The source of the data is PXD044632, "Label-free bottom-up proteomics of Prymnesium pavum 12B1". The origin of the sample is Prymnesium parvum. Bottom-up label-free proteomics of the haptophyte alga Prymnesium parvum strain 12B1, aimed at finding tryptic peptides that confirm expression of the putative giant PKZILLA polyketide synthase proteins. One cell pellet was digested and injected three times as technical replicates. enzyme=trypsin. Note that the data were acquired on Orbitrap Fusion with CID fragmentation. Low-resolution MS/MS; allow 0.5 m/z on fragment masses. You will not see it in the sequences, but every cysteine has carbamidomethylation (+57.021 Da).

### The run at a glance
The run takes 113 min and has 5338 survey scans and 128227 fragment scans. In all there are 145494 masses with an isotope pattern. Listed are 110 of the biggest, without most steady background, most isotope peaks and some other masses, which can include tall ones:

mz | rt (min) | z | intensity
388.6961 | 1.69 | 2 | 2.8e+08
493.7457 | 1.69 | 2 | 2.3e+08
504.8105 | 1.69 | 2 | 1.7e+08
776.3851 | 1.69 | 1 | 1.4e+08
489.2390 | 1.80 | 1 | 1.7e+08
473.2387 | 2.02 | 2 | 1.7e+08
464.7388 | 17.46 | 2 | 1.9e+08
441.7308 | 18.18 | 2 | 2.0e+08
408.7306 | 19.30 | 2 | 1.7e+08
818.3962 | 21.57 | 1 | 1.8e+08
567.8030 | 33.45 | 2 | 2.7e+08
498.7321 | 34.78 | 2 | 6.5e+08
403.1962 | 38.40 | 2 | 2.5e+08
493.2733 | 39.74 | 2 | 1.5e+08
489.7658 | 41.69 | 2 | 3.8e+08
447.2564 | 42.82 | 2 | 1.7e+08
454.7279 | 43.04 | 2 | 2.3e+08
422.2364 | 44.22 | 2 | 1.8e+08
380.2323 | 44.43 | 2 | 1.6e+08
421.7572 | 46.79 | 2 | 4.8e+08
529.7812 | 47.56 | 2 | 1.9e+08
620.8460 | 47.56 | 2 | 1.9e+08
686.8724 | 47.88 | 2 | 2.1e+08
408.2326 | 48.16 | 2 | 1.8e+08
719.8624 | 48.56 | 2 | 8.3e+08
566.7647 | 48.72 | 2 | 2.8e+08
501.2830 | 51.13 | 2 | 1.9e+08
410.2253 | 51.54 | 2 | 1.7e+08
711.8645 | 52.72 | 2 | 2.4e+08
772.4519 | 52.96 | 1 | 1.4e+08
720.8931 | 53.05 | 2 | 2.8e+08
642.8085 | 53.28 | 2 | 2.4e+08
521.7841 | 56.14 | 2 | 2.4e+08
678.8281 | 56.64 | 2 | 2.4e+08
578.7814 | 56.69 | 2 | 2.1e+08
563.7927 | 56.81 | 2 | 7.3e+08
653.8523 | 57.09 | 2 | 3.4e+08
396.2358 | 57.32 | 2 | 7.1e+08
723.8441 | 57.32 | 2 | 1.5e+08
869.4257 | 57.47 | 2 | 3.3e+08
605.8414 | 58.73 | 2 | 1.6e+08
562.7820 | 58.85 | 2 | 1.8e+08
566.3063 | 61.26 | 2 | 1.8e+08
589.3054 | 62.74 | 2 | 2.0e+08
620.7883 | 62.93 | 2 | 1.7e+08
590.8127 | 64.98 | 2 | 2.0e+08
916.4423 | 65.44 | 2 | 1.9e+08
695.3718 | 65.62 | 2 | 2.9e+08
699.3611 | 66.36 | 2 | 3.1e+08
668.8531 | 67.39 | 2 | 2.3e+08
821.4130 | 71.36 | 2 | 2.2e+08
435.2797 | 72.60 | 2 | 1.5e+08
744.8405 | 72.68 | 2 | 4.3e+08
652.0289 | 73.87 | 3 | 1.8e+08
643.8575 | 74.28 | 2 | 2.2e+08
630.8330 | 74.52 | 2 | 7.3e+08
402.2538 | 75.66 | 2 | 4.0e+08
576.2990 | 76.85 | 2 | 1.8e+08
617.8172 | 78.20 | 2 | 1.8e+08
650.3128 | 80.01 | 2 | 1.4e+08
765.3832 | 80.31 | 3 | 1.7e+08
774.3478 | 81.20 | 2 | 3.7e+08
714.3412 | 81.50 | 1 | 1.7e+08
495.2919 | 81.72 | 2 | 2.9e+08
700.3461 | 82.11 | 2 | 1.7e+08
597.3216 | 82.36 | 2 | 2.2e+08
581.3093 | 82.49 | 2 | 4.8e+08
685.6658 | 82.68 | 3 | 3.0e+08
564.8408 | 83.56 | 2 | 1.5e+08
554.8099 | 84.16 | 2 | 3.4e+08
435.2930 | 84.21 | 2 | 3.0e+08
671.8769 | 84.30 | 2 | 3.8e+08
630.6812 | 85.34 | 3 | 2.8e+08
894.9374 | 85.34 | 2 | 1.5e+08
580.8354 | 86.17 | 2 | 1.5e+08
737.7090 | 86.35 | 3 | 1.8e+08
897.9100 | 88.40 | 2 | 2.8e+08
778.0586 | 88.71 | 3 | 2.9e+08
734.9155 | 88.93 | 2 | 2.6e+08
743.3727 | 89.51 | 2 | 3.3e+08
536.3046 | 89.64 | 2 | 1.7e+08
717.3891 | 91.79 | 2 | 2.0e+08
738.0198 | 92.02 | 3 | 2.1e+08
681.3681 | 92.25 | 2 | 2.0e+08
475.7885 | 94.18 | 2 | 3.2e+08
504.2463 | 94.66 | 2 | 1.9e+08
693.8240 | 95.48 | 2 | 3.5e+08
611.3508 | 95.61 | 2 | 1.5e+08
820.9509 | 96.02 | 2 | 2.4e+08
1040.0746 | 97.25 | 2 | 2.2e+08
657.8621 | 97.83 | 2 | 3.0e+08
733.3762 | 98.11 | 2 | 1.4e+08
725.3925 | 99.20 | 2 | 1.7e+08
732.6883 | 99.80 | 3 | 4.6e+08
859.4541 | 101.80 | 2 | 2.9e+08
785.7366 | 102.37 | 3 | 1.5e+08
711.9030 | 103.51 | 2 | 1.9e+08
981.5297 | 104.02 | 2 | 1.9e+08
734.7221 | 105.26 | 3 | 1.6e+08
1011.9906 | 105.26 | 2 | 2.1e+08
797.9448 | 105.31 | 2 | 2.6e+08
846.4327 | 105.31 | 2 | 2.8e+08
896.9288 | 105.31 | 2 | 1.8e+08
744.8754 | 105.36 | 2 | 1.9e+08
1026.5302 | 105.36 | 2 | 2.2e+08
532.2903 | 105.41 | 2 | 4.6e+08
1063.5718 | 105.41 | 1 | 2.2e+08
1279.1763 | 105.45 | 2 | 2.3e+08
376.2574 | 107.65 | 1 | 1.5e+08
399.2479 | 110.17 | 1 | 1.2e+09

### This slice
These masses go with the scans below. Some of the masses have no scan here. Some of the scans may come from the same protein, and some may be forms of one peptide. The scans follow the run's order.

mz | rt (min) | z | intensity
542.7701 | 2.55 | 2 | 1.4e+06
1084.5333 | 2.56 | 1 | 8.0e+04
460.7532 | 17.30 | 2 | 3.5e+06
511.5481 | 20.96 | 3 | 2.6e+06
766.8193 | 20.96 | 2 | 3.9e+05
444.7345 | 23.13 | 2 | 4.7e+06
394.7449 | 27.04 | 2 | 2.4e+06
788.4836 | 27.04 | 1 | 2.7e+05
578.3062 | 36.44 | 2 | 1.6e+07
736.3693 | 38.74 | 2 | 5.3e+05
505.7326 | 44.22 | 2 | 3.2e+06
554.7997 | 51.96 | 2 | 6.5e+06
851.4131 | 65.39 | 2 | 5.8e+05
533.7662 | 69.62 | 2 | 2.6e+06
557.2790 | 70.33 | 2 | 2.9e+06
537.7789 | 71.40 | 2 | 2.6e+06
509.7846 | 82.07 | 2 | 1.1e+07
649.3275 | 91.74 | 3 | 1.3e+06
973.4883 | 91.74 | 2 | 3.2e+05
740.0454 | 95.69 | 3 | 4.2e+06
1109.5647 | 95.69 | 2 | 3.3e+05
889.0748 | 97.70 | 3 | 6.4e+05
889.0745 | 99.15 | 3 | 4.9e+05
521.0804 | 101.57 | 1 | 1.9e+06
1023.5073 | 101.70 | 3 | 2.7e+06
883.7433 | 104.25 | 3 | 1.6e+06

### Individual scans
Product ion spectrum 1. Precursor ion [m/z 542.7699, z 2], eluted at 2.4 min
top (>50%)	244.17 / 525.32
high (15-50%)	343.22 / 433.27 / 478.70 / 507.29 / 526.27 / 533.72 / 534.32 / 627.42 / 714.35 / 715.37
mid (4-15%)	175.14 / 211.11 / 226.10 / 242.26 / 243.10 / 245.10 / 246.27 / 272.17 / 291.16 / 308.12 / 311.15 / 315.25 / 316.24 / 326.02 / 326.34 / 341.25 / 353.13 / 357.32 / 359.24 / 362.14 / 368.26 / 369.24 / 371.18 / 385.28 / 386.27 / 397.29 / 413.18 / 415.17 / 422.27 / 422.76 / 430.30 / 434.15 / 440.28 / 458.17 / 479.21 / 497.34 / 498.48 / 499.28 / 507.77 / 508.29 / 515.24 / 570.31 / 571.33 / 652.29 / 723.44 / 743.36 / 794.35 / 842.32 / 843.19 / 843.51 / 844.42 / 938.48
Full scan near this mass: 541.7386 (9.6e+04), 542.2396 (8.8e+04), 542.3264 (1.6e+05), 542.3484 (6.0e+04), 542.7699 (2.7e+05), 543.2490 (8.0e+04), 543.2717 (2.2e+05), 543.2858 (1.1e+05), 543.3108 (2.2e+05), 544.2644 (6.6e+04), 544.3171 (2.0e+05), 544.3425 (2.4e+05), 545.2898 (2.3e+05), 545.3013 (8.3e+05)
Interpreted peaks:
- y3, 291.16
- y4, 362.14
- y5, 433.27
- y6, 570.31
- y7, 627.42
- y8, 714.35
- y9, 843.51
- y9²⁺, 422.27
- y10²⁺, 478.70
- y11²⁺, 507.29
- b3, 242.26
- b4, 371.18
- b5, 458.17
- b6, 515.24
- b7, 652.29
- b8, 723.44
- b9, 794.35
- y5-H2O, 415.17
- y9-H2O²⁺, 413.18
- b4-H2O, 353.13
- b5-H2O, 440.28
- a4, 343.22
- a5, 430.30
- precursor-H2O²⁺, 533.72
- y5 isotope, 434.15
- y8 isotope, 715.37
Peptide call: AGLESGHAAGSK, probability 99%
Source protein: enoyl-CoA hydratase (AB1Y20_000089, A0AB34K5D5)

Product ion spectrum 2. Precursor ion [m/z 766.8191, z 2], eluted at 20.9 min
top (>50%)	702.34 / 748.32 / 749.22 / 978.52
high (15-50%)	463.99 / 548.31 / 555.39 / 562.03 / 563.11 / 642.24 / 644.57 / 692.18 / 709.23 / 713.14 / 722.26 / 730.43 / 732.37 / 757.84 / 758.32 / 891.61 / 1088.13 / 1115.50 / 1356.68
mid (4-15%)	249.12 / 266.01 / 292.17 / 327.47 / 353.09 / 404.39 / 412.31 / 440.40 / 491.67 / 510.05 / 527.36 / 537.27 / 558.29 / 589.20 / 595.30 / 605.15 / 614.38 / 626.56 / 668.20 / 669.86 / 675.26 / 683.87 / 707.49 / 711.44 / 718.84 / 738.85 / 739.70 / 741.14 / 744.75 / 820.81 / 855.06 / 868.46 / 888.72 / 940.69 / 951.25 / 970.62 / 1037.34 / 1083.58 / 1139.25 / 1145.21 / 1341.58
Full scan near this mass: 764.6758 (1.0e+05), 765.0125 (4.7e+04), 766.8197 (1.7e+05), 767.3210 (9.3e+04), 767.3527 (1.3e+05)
Interpreted peaks:
- y5, 692.18
- y7, 891.61
- y8, 978.52
- y9, 1115.50
- y9²⁺, 558.29
- b5, 555.39
- b6, 642.24
- b7, 713.14
- b10, 1083.58
- y5-NH3, 675.26
- b5-H2O, 537.27
- b12-NH3, 1341.58
- a5, 527.36
- precursor-H2O²⁺, 757.84
Peptide call: DSSQHSAQEICDR, probability 99%
Source protein: enoyl-CoA hydratase (AB1Y20_000089, A0AB34K5D5)

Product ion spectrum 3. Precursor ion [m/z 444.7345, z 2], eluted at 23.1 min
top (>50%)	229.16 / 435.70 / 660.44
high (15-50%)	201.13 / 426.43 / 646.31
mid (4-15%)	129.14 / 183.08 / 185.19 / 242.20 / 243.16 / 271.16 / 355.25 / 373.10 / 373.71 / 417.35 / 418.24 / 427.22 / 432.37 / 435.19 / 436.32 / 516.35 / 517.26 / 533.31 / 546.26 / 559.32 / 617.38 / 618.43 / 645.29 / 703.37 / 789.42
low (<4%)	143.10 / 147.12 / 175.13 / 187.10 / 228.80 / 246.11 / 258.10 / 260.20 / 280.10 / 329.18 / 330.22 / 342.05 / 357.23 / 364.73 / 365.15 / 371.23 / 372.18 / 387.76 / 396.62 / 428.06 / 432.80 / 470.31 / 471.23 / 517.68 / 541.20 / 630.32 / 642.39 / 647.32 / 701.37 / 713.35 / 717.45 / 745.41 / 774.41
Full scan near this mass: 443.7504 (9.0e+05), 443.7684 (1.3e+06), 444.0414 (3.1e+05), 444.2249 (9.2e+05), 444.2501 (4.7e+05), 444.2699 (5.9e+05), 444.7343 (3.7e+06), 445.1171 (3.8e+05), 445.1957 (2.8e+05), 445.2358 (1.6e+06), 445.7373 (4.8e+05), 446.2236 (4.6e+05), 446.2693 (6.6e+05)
Interpreted peaks:
- y1, 147.12
- y2, 260.20
- y5, 559.32
- y6, 660.44
- y7, 789.42
- b2, 229.16
- y1-H2O, 129.14
- y2-H2O, 242.20
- y2-NH3, 243.16
- y4-H2O, 426.43
- y6-H2O, 642.39
- a2, 201.13
- precursor-H2O²⁺, 435.70
Peptide call: VETDPSIK, probability 75%
Source protein: enoyl-CoA hydratase (AB1Y20_000089, A0AB34K5D5), if the peptide is right

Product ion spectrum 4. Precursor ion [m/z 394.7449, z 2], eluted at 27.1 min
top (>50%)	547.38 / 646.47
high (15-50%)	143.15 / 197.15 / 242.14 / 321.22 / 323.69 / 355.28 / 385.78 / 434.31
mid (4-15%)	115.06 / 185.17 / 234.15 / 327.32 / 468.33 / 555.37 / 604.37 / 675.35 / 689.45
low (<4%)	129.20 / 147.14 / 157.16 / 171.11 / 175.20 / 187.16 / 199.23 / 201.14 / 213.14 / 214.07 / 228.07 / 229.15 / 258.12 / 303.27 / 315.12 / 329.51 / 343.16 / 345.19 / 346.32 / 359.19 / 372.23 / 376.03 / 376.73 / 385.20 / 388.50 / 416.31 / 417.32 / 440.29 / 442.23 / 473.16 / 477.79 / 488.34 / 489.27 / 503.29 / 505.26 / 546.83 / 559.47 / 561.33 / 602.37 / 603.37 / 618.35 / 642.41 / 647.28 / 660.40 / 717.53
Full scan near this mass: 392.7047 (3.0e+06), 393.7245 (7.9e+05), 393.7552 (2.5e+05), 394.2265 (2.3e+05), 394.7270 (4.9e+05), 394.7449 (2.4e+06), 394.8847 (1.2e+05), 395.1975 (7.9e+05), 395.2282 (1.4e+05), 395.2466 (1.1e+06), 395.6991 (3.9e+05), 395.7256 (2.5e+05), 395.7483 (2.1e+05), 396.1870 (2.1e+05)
Interpreted peaks:
- y1, 147.14
- y2, 234.15
- y3, 321.22
- y4, 434.31
- y5, 547.38
- y6, 646.47
- y6²⁺, 323.69
- y7, 717.53
- b2, 143.15
- b3, 242.14
- b4, 355.28
- b5, 468.33
- b6, 555.37
- y1-H2O, 129.20
- y4-H2O, 416.31
- a2, 115.06
- a4, 327.32
- precursor-H2O²⁺, 385.78
- y6 isotope, 647.28
Peptide call: AAVLISSK, probability 99%
Source protein: enoyl-CoA hydratase (AB1Y20_000089, A0AB34K5D5)

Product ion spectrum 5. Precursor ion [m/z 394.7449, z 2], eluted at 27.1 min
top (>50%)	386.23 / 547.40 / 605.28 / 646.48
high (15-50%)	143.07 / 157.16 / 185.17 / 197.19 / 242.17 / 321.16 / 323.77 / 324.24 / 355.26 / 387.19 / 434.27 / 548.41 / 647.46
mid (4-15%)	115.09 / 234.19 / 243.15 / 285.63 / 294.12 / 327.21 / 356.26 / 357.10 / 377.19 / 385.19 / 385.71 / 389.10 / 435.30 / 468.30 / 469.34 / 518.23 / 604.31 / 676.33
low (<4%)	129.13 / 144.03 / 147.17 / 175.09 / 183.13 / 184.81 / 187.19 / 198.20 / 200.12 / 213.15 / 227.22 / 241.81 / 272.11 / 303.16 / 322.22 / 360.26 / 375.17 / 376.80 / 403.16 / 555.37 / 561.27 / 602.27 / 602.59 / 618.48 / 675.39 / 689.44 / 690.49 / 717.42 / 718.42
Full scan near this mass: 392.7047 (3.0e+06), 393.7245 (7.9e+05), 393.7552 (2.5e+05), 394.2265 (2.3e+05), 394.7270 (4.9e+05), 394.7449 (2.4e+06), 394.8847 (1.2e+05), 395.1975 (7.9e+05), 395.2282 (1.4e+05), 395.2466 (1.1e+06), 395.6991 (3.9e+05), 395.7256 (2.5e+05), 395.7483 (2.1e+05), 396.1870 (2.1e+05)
The same precursor as scan 4 and at about the same time. Shared peaks include scan 4's b6, y1, y2, y3, y4, y5, y6 and y6²⁺.
Interpreted peaks:
- y1, 147.17
- y2, 234.19
- y3, 321.16
- y4, 434.27
- y5, 547.40
- y6, 646.48
- y6²⁺, 323.77
- b2, 143.07
- b3, 242.17
- b4, 355.26
- b5, 468.30
- b6, 555.37
- y1-H2O, 129.13
- y3-H2O, 303.16
- a2, 115.09
- a4, 327.21
- precursor-H2O²⁺, 386.23
- b4 isotope, 356.26
- y4 isotope, 435.30
- y5 isotope, 548.41
Peptide call: AAVLISSK, probability 99%
Source protein: enoyl-CoA hydratase (AB1Y20_000089, A0AB34K5D5)

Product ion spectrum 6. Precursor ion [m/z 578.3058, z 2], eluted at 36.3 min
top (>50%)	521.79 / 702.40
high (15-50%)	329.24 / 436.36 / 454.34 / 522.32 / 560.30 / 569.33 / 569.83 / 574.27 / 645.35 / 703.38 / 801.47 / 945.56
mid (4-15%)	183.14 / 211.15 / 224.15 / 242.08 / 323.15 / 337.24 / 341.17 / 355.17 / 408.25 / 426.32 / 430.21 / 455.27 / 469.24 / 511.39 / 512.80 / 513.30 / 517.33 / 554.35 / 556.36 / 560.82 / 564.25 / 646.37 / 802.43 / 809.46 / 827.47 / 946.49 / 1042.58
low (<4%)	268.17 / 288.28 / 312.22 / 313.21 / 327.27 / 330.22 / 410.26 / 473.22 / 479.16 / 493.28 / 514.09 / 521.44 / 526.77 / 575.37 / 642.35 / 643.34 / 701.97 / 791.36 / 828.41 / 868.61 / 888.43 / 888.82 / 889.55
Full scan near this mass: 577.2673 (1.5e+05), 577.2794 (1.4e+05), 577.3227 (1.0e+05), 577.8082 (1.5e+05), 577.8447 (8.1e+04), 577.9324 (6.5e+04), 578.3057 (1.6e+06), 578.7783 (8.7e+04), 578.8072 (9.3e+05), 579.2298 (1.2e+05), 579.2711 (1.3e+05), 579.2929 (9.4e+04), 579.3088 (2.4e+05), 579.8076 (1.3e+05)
Interpreted peaks:
- y2, 288.28
- y4, 430.21
- y5, 517.33
- y10, 1042.58
- y10²⁺, 521.79
- b9, 868.61
- y3-H2O, 341.17
- b2-H2O, 183.14
- b4-H2O, 355.17
- precursor-H2O²⁺, 569.33
Peptide call: LSATHESAALR, probability 98%
Source protein: enoyl-CoA hydratase (AB1Y20_000089, A0AB34K5D5)

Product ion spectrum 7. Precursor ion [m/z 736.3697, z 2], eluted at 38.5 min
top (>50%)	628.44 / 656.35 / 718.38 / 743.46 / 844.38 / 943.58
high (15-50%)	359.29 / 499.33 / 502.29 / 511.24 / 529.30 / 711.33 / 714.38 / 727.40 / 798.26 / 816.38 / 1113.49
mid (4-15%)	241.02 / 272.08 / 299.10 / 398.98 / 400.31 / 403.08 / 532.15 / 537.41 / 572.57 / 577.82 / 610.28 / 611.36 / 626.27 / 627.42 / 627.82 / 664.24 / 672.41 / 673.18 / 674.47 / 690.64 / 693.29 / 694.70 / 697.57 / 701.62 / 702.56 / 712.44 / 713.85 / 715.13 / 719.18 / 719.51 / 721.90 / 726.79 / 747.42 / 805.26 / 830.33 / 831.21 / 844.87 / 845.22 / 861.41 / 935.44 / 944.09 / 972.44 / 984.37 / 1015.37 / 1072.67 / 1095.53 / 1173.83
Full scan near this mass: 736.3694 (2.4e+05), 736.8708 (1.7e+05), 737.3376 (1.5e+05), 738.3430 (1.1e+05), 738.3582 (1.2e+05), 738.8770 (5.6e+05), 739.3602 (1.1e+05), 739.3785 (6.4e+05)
Interpreted peaks:
- y2, 272.08
- y3, 359.29
- y6, 656.35
- y7, 743.46
- y8, 844.38
- y9, 943.58
- y10, 1072.67
- y11, 1173.83
- b3, 299.10
- b4, 400.31
- b5, 529.30
- b6, 628.44
- b8, 816.38
- b10, 984.37
- b11, 1113.49
- b5-H2O, 511.24
- b6-H2O, 610.28
- b6-NH3, 611.36
- b7-H2O, 711.33
- b11-H2O, 1095.53
- precursor-H2O²⁺, 727.40
- b7-H2O isotope, 712.44
Peptide call: AVQTEVTSPAESPR, probability 99%
Source protein: Tim44-like domain-containing protein (AB1Y20_002480, A0AB34JBT2)

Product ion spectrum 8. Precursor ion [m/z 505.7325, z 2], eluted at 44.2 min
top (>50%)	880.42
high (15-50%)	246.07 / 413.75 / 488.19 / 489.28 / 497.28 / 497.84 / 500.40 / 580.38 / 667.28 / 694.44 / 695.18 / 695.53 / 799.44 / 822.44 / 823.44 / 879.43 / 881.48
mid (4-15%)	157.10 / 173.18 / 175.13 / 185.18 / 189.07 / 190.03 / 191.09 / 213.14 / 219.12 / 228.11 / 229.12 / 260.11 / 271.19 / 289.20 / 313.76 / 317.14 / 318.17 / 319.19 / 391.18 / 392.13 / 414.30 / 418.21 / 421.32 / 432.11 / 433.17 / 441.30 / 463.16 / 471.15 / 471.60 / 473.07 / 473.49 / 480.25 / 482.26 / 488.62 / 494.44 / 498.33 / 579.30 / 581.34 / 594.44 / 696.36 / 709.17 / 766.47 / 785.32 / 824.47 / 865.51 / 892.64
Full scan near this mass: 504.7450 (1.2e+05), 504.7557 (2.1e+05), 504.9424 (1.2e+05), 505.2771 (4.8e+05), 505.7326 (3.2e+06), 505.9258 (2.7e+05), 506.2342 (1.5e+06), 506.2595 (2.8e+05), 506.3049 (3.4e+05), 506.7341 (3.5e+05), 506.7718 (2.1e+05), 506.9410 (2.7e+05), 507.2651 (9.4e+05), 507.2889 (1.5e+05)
Interpreted peaks:
- y2, 260.11
- y3, 391.18
- y5, 579.30
- y6, 694.44
- y8, 822.44
- y9, 879.43
- b2, 189.07
- b3, 246.07
- b4, 317.14
- b5, 432.11
- b3-H2O, 228.11
- a4, 289.20
Peptide call: MGGADTSMLK, probability 99%
Source protein: enoyl-CoA hydratase (AB1Y20_000089, A0AB34K5D5)

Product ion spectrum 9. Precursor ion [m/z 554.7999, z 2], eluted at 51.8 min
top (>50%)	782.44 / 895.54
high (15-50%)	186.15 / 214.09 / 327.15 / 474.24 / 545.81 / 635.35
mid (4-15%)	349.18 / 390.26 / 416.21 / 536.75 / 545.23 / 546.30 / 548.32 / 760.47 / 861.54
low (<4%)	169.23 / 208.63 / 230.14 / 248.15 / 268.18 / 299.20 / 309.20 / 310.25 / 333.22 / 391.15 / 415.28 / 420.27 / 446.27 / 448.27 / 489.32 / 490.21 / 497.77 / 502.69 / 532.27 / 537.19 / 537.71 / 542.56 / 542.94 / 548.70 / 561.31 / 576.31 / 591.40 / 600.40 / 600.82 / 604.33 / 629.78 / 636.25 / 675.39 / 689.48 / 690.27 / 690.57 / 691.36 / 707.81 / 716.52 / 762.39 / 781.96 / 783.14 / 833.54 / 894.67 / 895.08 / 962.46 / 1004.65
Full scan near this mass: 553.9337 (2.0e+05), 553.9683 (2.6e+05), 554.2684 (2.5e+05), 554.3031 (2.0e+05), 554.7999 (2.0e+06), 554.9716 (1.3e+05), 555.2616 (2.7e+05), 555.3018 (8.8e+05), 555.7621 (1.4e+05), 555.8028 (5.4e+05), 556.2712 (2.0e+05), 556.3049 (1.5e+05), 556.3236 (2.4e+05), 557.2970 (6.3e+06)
Interpreted peaks:
- y2, 248.15
- y3, 349.18
- y4, 420.27
- y5, 548.32
- y6, 635.35
- y7, 782.44
- y8, 895.54
- y8²⁺, 448.27
- b2, 214.09
- b3, 327.15
- b4, 474.24
- b5, 561.31
- b6, 689.48
- b7, 760.47
- b8, 861.54
- b9, 962.46
- b3-NH3, 310.25
- a2, 186.15
- a3, 299.20
- a4, 446.27
- precursor-H2O²⁺, 545.81
- y6 isotope, 636.25
Peptide call: NVLFSQATTK, probability 99%
Source protein: enoyl-CoA hydratase (AB1Y20_000089, A0AB34K5D5)

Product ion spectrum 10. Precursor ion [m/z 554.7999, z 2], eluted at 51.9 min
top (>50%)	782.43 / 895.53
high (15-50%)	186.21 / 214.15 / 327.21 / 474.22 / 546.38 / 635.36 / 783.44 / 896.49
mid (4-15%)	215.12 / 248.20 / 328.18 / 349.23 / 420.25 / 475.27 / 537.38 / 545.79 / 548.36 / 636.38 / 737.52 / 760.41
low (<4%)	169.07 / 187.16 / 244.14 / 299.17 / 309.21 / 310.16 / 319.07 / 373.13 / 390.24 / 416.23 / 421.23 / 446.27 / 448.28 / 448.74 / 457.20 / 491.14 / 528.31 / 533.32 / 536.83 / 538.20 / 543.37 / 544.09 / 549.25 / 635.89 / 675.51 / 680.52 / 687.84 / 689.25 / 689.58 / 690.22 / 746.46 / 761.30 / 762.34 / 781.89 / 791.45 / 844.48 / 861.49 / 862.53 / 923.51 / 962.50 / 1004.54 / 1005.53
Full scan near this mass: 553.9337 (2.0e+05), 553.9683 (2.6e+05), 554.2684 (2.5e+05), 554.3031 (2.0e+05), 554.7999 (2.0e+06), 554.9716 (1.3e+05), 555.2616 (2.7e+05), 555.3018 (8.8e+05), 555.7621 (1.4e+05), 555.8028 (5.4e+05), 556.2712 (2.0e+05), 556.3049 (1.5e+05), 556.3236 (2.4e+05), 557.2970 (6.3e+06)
The same precursor as scan 9 and at about the same time. Recurring here: scan 9's y2, y3, y4, y5, y6, y7, y8 and y8²⁺.
Interpreted peaks:
- y2, 248.20
- y3, 349.23
- y4, 420.25
- y5, 548.36
- y6, 635.36
- y7, 782.43
- y8, 895.53
- y8²⁺, 448.28
- b2, 214.15
- b3, 327.21
- b4, 474.22
- b7, 760.41
- b8, 861.49
- b9, 962.50
- b3-H2O, 309.21
- b5-H2O, 543.37
- a2, 186.21
- a3, 299.17
- a5, 533.32
- precursor-H2O²⁺, 545.79
- y4 isotope, 421.23
- b4 isotope, 475.27
- y5 isotope, 549.25
- b7 isotope, 761.30
- y7 isotope, 783.44
- b8 isotope, 862.53
- y8 isotope, 896.49
Peptide call: NVLFSQATTK, probability 99%
Source protein: enoyl-CoA hydratase (AB1Y20_000089, A0AB34K5D5)

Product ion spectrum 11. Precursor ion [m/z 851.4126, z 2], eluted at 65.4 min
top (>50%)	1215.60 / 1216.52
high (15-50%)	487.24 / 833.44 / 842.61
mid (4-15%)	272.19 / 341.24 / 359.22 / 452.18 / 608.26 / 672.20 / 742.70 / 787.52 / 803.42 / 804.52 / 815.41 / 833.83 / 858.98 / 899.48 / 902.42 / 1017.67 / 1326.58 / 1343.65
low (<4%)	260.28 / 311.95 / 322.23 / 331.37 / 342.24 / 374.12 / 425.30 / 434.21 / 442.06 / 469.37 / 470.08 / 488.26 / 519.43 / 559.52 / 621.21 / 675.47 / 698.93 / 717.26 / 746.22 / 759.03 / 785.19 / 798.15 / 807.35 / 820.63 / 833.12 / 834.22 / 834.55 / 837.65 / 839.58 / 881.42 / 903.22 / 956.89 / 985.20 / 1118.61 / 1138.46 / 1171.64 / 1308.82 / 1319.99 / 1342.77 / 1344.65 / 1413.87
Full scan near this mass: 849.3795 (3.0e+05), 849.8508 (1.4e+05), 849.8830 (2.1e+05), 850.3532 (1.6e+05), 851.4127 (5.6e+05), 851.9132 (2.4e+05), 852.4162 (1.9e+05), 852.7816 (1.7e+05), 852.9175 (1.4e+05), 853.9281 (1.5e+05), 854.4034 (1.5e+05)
Interpreted peaks:
- y2, 272.19
- y7, 803.42
- y8, 902.42
- y10, 1118.61
- y11, 1215.60
- b5, 487.24
- b9, 899.48
- b5-H2O, 469.37
- b9-H2O, 881.42
- a3, 260.28
- b4-H2O or y3-H2O, 341.24
- b4 or y3, 359.22
- y12 or b13, 1343.65
- precursor-H2O²⁺, 842.61
- b5 isotope, 488.26
- y7 isotope, 804.52
- y11 isotope, 1216.52
Peptide call: LSSAQPTDVEDSLSPR, probability 99%
Source protein: Tim44-like domain-containing protein (AB1Y20_002480, A0AB34JBT2)

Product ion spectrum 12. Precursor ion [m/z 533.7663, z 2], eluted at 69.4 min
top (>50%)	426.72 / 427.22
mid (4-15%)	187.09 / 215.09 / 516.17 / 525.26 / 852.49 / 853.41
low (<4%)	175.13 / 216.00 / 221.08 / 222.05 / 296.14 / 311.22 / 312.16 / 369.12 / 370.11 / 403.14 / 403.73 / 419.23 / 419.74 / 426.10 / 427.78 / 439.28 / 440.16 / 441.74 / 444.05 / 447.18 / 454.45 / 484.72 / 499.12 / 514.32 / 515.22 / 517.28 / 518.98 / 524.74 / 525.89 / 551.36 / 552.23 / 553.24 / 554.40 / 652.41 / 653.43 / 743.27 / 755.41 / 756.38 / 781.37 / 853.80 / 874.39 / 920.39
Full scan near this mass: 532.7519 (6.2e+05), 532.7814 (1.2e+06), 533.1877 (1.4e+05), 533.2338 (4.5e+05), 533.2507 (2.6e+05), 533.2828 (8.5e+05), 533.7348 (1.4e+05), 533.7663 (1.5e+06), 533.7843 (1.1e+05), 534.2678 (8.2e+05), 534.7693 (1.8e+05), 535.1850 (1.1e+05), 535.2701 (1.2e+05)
Interpreted peaks:
- y4, 551.36
- y7, 852.49
- y7²⁺, 426.72
- b2, 215.09
- b5, 516.17
- y3-H2O, 370.11
- a2, 187.09
- precursor-H2O²⁺, 524.74
- b5 isotope, 517.28
- y7 isotope, 853.41
Peptide call: DVPGFYVNR, probability 99%
Source protein: enoyl-CoA hydratase (AB1Y20_000089, A0AB34K5D5)

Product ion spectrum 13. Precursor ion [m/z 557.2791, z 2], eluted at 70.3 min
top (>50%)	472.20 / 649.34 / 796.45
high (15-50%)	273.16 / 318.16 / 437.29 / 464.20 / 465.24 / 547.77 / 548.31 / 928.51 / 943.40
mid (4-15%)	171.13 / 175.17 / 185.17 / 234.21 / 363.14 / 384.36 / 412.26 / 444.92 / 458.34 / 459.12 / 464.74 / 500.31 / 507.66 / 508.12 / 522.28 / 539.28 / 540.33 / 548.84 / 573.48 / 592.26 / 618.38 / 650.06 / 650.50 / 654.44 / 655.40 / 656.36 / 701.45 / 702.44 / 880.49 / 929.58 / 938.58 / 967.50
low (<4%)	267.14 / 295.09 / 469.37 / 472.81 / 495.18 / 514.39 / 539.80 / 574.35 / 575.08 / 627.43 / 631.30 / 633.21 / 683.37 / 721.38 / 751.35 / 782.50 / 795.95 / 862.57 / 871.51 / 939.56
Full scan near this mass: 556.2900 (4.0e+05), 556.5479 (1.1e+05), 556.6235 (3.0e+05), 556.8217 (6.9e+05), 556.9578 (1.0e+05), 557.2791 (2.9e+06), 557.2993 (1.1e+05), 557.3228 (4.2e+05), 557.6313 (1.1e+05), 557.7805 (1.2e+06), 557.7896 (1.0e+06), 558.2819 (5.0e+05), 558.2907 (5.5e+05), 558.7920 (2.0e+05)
Interpreted peaks:
- y2, 234.21
- y3, 363.14
- y4, 464.20
- y5, 592.26
- y6, 649.34
- y7, 796.45
- y8, 943.40
- y8²⁺, 472.20
- b2, 171.13
- b3, 318.16
- b4, 465.24
- b5, 522.28
- b7, 751.35
- b8, 880.49
- b9, 967.50
- y6-H2O, 631.30
- a4, 437.29
- precursor-H2O²⁺, 548.31
Peptide call: GLFFGQTESK, probability 99%
Source protein: enoyl-CoA hydratase (AB1Y20_000089, A0AB34K5D5)

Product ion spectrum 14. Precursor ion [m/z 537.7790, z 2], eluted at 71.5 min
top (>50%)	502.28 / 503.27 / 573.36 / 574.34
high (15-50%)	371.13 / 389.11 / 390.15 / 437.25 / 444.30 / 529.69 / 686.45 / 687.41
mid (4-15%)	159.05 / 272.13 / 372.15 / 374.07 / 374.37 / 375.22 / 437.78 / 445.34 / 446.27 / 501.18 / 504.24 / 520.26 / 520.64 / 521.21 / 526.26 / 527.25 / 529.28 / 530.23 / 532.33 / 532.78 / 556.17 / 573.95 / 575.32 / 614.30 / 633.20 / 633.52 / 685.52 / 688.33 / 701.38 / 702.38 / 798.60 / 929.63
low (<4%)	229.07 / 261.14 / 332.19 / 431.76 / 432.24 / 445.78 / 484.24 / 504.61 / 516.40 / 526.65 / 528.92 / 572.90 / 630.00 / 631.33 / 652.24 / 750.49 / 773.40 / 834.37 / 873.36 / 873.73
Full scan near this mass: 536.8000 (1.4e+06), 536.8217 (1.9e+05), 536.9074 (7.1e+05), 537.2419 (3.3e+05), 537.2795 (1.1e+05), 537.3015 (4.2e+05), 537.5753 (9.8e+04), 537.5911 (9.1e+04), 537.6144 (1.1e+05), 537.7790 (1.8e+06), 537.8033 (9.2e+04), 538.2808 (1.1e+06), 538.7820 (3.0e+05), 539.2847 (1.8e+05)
Interpreted peaks:
- y3, 374.37
- y4, 445.34
- y6, 573.36
- y7, 686.45
- y8²⁺, 437.25
- b3, 389.11
- b7, 701.38
- b3-H2O, 371.13
- b4-H2O, 484.24
- y5 or b4, 502.28
- precursor-NH3²⁺, 529.69
- imm W, 159.05
Peptide call: DSWIAGANIK, probability 99%
Source protein: enoyl-CoA hydratase (AB1Y20_000089, A0AB34K5D5)

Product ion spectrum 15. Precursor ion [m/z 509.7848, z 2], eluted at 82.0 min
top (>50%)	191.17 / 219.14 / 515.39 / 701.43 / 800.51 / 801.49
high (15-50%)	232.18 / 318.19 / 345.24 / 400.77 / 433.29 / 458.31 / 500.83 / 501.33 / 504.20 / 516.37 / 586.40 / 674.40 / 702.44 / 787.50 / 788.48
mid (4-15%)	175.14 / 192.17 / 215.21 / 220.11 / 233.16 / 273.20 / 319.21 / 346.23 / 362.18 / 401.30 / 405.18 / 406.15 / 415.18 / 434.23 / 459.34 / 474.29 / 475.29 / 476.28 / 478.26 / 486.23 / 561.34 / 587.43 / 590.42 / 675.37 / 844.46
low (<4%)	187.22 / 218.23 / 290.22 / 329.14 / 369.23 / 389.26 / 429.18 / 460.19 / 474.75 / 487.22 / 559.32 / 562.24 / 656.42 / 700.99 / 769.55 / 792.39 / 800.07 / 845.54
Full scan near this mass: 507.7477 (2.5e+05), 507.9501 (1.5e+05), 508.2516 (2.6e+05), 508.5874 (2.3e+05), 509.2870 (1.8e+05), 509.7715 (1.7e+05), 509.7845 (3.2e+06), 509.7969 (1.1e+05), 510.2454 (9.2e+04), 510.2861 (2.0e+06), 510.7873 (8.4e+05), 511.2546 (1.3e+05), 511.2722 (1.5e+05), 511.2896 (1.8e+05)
Interpreted peaks:
- y1, 175.14
- y2, 232.18
- y3, 345.24
- y4, 458.31
- y5, 515.39
- y6, 586.40
- y7, 701.43
- y8, 800.51
- y8²⁺, 400.77
- y9²⁺, 474.29
- b2, 219.14
- b3, 318.19
- b4, 433.29
- b5, 504.20
- b6, 561.34
- b7, 674.40
- b8, 787.50
- b9, 844.46
- y2-NH3, 215.21
- b4-H2O, 415.18
- b5-H2O, 486.23
- b7-H2O, 656.42
- b8-H2O, 769.55
- a2, 191.17
- a3, 290.22
- a4, 405.18
- a5, 476.28
- precursor-H2O²⁺, 500.83
- b4 isotope, 434.23
- y4 isotope, 459.34
- b5-H2O isotope, 487.22
- y5 isotope, 516.37
- b6 isotope, 562.24
- y6 isotope, 587.43
- b7 isotope, 675.37
- y7 isotope, 702.44
- b8 isotope, 788.48
- y8 isotope, 801.49
- b9 isotope, 845.54
Peptide call: AFVDAGLLGR, probability 99%
Source protein: enoyl-CoA hydratase (AB1Y20_000089, A0AB34K5D5)

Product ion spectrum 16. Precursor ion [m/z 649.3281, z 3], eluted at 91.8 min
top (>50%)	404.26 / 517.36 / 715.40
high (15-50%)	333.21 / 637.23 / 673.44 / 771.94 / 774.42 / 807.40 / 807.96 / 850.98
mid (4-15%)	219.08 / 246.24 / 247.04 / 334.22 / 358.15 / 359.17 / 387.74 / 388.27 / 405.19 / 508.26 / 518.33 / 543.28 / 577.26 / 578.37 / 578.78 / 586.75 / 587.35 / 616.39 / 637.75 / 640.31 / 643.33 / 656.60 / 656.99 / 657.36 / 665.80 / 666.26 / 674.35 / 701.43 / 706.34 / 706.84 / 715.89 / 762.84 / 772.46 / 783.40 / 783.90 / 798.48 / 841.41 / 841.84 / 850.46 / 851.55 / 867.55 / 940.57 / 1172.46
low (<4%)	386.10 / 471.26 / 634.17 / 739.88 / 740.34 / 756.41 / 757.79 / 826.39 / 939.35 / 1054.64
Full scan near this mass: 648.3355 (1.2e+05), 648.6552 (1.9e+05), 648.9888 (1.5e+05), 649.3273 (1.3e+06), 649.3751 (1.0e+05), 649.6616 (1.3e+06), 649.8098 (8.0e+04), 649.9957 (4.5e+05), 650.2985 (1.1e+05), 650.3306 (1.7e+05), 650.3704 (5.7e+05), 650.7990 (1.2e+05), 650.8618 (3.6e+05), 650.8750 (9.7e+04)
Interpreted peaks:
- y2, 246.24
- y3, 333.21
- y4, 404.26
- y5, 517.36
- y6, 616.39
- y7, 673.44
- y8, 774.42
- y8²⁺, 387.74
- y16²⁺, 850.46
- b10, 1172.46
- b10²⁺, 586.75
- b11²⁺, 637.23
- b12²⁺, 665.80
- b13²⁺, 715.40
- b14²⁺, 771.94
- y8-H2O, 756.41
- y16-H2O²⁺, 841.41
- b13-H2O²⁺, 706.34
- a2, 219.08
- b15²⁺ or y15²⁺, 807.40
- y4 isotope, 405.19
- y5 isotope, 518.33
- y7 isotope, 674.35
Peptide call: FVSEAVHCLETGVIASAR, probability 98%
Source protein: enoyl-CoA hydratase (AB1Y20_000089, A0AB34K5D5)

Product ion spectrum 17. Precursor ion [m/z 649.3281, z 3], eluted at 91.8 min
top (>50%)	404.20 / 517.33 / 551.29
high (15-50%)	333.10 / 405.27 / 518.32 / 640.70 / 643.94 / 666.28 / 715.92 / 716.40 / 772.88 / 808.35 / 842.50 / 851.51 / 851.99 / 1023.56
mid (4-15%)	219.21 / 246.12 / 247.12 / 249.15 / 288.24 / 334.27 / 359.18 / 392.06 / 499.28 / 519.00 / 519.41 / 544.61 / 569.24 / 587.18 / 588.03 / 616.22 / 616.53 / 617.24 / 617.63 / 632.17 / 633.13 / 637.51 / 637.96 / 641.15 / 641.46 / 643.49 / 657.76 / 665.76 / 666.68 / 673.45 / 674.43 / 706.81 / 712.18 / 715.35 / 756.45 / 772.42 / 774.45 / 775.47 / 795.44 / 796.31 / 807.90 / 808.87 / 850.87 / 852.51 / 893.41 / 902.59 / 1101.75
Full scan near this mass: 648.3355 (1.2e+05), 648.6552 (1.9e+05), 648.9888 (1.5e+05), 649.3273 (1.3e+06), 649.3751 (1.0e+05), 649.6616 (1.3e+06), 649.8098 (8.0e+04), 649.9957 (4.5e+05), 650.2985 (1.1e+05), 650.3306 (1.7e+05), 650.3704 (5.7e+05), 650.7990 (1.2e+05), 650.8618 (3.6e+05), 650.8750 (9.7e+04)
Same precursor as scan 16 and at about the same time. The peaks in common include scan 16's b13²⁺, y2, y3, y4, y5, y6, y7 and y8.
Interpreted peaks:
- y2, 246.12
- y3, 333.10
- y4, 404.20
- y5, 517.33
- y6, 616.22
- y7, 673.45
- y8, 774.45
- b2, 247.12
- b10²⁺, 587.18
- b11²⁺, 637.51
- b12²⁺, 666.28
- b13²⁺, 715.35
- b15²⁺, 807.90
- y5-H2O, 499.28
- y8-H2O, 756.45
- a2, 219.21
- y4 isotope, 405.27
Peptide call: FVSEAVHCLETGVIASAR, probability 99%
Source protein: enoyl-CoA hydratase (AB1Y20_000089, A0AB34K5D5)

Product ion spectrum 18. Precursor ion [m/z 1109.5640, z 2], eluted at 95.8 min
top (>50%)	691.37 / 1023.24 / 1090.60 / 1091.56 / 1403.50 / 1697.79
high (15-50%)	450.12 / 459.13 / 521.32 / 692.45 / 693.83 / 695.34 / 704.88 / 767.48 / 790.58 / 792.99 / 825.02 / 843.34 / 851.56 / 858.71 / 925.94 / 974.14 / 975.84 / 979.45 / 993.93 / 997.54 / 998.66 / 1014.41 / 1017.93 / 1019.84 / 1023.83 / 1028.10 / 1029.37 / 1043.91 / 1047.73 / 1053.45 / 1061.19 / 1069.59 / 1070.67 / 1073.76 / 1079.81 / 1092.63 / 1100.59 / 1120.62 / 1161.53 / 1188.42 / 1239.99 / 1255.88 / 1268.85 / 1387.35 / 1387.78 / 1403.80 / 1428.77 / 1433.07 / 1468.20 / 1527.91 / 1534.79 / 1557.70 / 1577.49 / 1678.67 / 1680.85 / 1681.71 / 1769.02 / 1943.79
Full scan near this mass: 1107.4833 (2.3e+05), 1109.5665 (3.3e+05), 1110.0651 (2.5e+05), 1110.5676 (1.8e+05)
Interpreted peaks:
- y4, 450.12
- y5, 521.32
- y7, 691.37
- y8, 790.58
- y11, 1090.60
- y14, 1403.50
- y20²⁺, 1053.45
- b13, 1428.77
- b14, 1527.91
- b15²⁺, 792.99
- b16, 1697.79
- b17, 1769.02
- b9-H2O, 997.54
- b16-NH3, 1680.85
- precursor-H2O²⁺, 1100.59
- y7 isotope, 692.45
- b9-H2O isotope, 998.66
- b16-NH3 isotope, 1681.71
Peptide call: LTQYGHDSILSNVVGLADTSK, probability 90%
Source protein: enoyl-CoA hydratase (AB1Y20_000089, A0AB34K5D5)

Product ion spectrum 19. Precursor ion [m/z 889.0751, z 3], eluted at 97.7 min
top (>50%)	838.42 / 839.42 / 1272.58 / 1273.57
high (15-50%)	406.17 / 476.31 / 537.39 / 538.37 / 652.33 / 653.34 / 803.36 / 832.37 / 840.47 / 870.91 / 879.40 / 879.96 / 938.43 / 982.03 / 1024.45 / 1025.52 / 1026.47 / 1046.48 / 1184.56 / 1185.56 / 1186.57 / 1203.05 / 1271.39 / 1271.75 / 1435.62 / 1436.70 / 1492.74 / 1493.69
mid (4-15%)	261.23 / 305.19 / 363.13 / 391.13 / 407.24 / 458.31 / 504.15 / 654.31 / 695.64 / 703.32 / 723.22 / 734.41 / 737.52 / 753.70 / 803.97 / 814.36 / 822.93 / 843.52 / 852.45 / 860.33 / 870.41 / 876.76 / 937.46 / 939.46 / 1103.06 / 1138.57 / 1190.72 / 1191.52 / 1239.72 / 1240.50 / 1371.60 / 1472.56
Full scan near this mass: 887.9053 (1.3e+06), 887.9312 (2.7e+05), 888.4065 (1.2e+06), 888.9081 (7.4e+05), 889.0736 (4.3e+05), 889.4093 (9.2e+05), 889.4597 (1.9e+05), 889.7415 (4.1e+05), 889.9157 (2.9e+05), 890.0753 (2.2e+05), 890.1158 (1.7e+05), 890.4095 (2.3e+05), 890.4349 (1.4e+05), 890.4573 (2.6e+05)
Interpreted peaks:
- y15²⁺, 838.42
- y17²⁺, 938.43
- y18²⁺, 982.03
- y19²⁺, 1046.48
- y20²⁺, 1103.06
- y21²⁺, 1138.57
- y22²⁺, 1203.05
- b2, 261.23
- b6, 703.32
- b8-H2O, 843.52
- b12-H2O, 1272.58
- b12-H2O isotope, 1273.57
Peptide call: M[Oxidation]LEALESAEQATAITHEGQMAFDR, probability 90%
Source protein: enoyl-CoA hydratase (AB1Y20_000089, A0AB34K5D5)

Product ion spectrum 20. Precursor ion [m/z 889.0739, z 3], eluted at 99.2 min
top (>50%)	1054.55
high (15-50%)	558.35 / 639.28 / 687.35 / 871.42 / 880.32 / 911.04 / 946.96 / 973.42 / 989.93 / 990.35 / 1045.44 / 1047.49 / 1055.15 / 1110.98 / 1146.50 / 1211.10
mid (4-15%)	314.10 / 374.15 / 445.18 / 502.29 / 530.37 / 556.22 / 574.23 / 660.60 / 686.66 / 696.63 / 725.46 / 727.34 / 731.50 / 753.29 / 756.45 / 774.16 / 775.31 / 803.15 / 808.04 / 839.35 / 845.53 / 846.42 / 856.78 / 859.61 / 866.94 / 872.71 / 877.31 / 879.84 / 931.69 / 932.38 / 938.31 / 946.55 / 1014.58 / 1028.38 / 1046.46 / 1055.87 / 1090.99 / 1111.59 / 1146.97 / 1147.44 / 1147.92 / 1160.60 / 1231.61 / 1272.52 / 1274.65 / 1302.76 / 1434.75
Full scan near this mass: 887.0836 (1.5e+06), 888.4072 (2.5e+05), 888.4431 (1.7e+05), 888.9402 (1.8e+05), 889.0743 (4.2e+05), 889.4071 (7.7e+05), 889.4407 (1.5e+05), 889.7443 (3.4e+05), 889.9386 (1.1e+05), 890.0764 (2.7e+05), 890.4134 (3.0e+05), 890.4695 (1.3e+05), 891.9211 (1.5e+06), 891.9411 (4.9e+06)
Interpreted peaks:
- y12²⁺, 696.63
- y16²⁺, 911.04
- y18²⁺, 989.93
- y19²⁺, 1054.55
- y20²⁺, 1110.98
- y21²⁺, 1146.50
- y22²⁺, 1211.10
- y22³⁺, 808.04
- b3, 374.15
- b4, 445.18
- b5, 558.35
- b6, 687.35
- b12, 1274.65
- y11-H2O, 1302.76
- b7-H2O, 756.45
- b8 or y23³⁺, 845.53
- y17²⁺ or a9, 946.55
Peptide call: MLEALESAEQATAITHEGQM[Oxidation]AFDR, probability 85%
Source protein: enoyl-CoA hydratase (AB1Y20_000089, A0AB34K5D5)

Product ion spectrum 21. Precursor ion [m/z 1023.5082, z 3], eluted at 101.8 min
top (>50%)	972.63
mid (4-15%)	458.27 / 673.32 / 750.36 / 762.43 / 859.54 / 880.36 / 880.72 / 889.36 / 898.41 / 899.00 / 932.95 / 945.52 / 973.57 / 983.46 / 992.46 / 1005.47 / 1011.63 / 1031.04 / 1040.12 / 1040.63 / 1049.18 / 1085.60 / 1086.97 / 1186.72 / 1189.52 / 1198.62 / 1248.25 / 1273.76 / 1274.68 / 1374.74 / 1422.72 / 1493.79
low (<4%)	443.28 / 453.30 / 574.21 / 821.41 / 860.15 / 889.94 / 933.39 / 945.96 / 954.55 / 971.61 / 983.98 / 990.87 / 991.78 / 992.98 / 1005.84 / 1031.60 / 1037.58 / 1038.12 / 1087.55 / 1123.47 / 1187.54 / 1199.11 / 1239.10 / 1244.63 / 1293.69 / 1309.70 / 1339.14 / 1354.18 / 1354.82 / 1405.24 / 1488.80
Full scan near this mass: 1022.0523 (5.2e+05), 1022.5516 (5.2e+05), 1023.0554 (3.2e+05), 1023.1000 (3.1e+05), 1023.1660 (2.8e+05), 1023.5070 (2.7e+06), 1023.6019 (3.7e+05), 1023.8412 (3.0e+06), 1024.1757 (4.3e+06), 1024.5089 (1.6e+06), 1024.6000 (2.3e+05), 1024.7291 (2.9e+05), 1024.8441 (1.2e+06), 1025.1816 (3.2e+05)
Interpreted peaks:
- y8, 762.43
- y10, 972.63
- y12, 1186.72
- y13, 1273.76
- y14, 1374.74
- y15, 1488.80
- y18²⁺, 880.72
- y23²⁺, 1198.62
- y24²⁺, 1248.25
- b5, 574.21
- b6, 673.32
- b11, 1309.70
- b12, 1422.72
- b13, 1493.79
- b18²⁺, 992.46
- b19²⁺, 1049.18
- y10-H2O, 954.55
- b4-H2O, 443.28
- b18-H2O²⁺, 983.46
- y11 or y21²⁺, 1085.60
- y10 isotope, 973.57
- y12 isotope, 1187.54
- y13 isotope, 1274.68
Peptide call: EMEAIVPEHCIIASNTSTLPIGEIASASK, probability 99%
Source protein: enoyl-CoA hydratase (AB1Y20_000089, A0AB34K5D5)

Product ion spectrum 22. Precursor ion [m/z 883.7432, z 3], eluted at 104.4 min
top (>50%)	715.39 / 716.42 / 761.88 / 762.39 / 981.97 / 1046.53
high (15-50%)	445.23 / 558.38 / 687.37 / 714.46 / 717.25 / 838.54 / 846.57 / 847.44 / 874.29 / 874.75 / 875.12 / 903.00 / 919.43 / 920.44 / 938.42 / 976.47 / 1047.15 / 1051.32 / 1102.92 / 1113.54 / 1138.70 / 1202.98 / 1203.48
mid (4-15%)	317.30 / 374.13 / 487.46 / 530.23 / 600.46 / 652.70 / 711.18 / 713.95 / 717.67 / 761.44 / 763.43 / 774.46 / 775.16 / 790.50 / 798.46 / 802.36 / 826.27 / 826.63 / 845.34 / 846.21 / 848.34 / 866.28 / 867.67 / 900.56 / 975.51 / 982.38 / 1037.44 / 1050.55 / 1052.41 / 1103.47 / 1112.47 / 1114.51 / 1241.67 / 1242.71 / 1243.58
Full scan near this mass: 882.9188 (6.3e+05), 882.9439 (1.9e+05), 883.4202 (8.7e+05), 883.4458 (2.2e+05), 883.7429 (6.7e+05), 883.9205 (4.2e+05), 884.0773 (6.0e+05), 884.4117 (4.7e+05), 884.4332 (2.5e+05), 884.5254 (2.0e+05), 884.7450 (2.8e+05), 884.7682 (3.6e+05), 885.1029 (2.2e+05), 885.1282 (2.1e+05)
Relative to scan 20, this peptide measures about 15.99 Da lighter. The peaks in common include scan 20's b3, b4, b5 and b6. Moved by the same mass, divided by the ion's charge: that scan's y16²⁺ to 903.00, y18²⁺ to 981.97, y19²⁺ to 1046.53, y20²⁺ to 1102.92, y21²⁺ to 1138.70.
Interpreted peaks:
- y15²⁺, 838.54
- y16²⁺, 903.00
- y17²⁺, 938.42
- y18²⁺, 981.97
- y19²⁺, 1046.53
- y20²⁺, 1102.92
- y21²⁺, 1138.70
- y22²⁺, 1202.98
- b3, 374.13
- b4, 445.23
- b5, 558.38
- b6, 687.37
- b8, 845.34
- b7 or y14²⁺, 774.46
- b8 isotope, 846.21
Peptide call: MLEALESAEQATAITHEGQMAFDR, probability 90%
Source protein: enoyl-CoA hydratase (AB1Y20_000089, A0AB34K5D5)

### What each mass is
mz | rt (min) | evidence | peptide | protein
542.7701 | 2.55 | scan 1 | AGLESGHAAGSK | enoyl-CoA hydratase (A0AB34K5D5)
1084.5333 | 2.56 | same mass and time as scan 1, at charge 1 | AGLESGHAAGSK | enoyl-CoA hydratase (A0AB34K5D5)
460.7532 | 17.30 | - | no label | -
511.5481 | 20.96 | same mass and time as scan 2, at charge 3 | DSSQHSAQEICDR | enoyl-CoA hydratase (A0AB34K5D5)
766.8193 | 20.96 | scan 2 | DSSQHSAQEICDR | enoyl-CoA hydratase (A0AB34K5D5)
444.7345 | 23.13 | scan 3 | VETDPSIK (uncertain) | enoyl-CoA hydratase (A0AB34K5D5), if the peptide is right
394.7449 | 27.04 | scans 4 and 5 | AAVLISSK | enoyl-CoA hydratase (A0AB34K5D5)
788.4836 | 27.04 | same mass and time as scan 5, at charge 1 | AAVLISSK | enoyl-CoA hydratase (A0AB34K5D5)
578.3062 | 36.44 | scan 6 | LSATHESAALR | enoyl-CoA hydratase (A0AB34K5D5)
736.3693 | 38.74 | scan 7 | AVQTEVTSPAESPR | Tim44-like domain-containing protein (A0AB34JBT2)
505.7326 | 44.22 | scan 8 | MGGADTSMLK | enoyl-CoA hydratase (A0AB34K5D5)
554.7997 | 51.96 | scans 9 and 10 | NVLFSQATTK | enoyl-CoA hydratase (A0AB34K5D5)
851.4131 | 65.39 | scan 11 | LSSAQPTDVEDSLSPR | Tim44-like domain-containing protein (A0AB34JBT2)
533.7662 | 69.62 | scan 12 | DVPGFYVNR | enoyl-CoA hydratase (A0AB34K5D5)
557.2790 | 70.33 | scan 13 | GLFFGQTESK | enoyl-CoA hydratase (A0AB34K5D5)
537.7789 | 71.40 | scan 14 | DSWIAGANIK | enoyl-CoA hydratase (A0AB34K5D5)
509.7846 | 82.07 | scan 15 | AFVDAGLLGR | enoyl-CoA hydratase (A0AB34K5D5)
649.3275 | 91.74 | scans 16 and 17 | FVSEAVHCLETGVIASAR | enoyl-CoA hydratase (A0AB34K5D5)
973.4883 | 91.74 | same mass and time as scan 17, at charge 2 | FVSEAVHCLETGVIASAR | enoyl-CoA hydratase (A0AB34K5D5)
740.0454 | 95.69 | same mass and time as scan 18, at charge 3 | LTQYGHDSILSNVVGLADTSK | enoyl-CoA hydratase (A0AB34K5D5)
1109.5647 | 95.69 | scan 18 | LTQYGHDSILSNVVGLADTSK | enoyl-CoA hydratase (A0AB34K5D5)
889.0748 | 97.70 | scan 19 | M[Oxidation]LEALESAEQATAITHEGQMAFDR | enoyl-CoA hydratase (A0AB34K5D5)
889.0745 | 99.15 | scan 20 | MLEALESAEQATAITHEGQM[Oxidation]AFDR | enoyl-CoA hydratase (A0AB34K5D5)
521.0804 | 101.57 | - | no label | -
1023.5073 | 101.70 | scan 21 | EMEAIVPEHCIIASNTSTLPIGEIASASK | enoyl-CoA hydratase (A0AB34K5D5)
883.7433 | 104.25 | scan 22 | MLEALESAEQATAITHEGQMAFDR | enoyl-CoA hydratase (A0AB34K5D5)

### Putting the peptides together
- Scans 1, 2, 4, 5, 6, 8, 9, 10, 12, 13, 14, 15, 16, 17, 18, 19, 20, 21 and 22: 14 peptides of enoyl-CoA hydratase (AB1Y20_000089, A0AB34K5D5). These scans cover residues 72-79, 81-114, 252-261, 282-293, 302-322, 389-409, 438-466, 518-526, 592-611, 647-659 and 664-681 of its 745 residues. Scan 3 may belong here too.
- Scans 7 and 11: 2 peptides of Tim44-like domain-containing protein (AB1Y20_002480, A0AB34JBT2). These scans cover residues 33-46 and 86-101 of its 367 residues.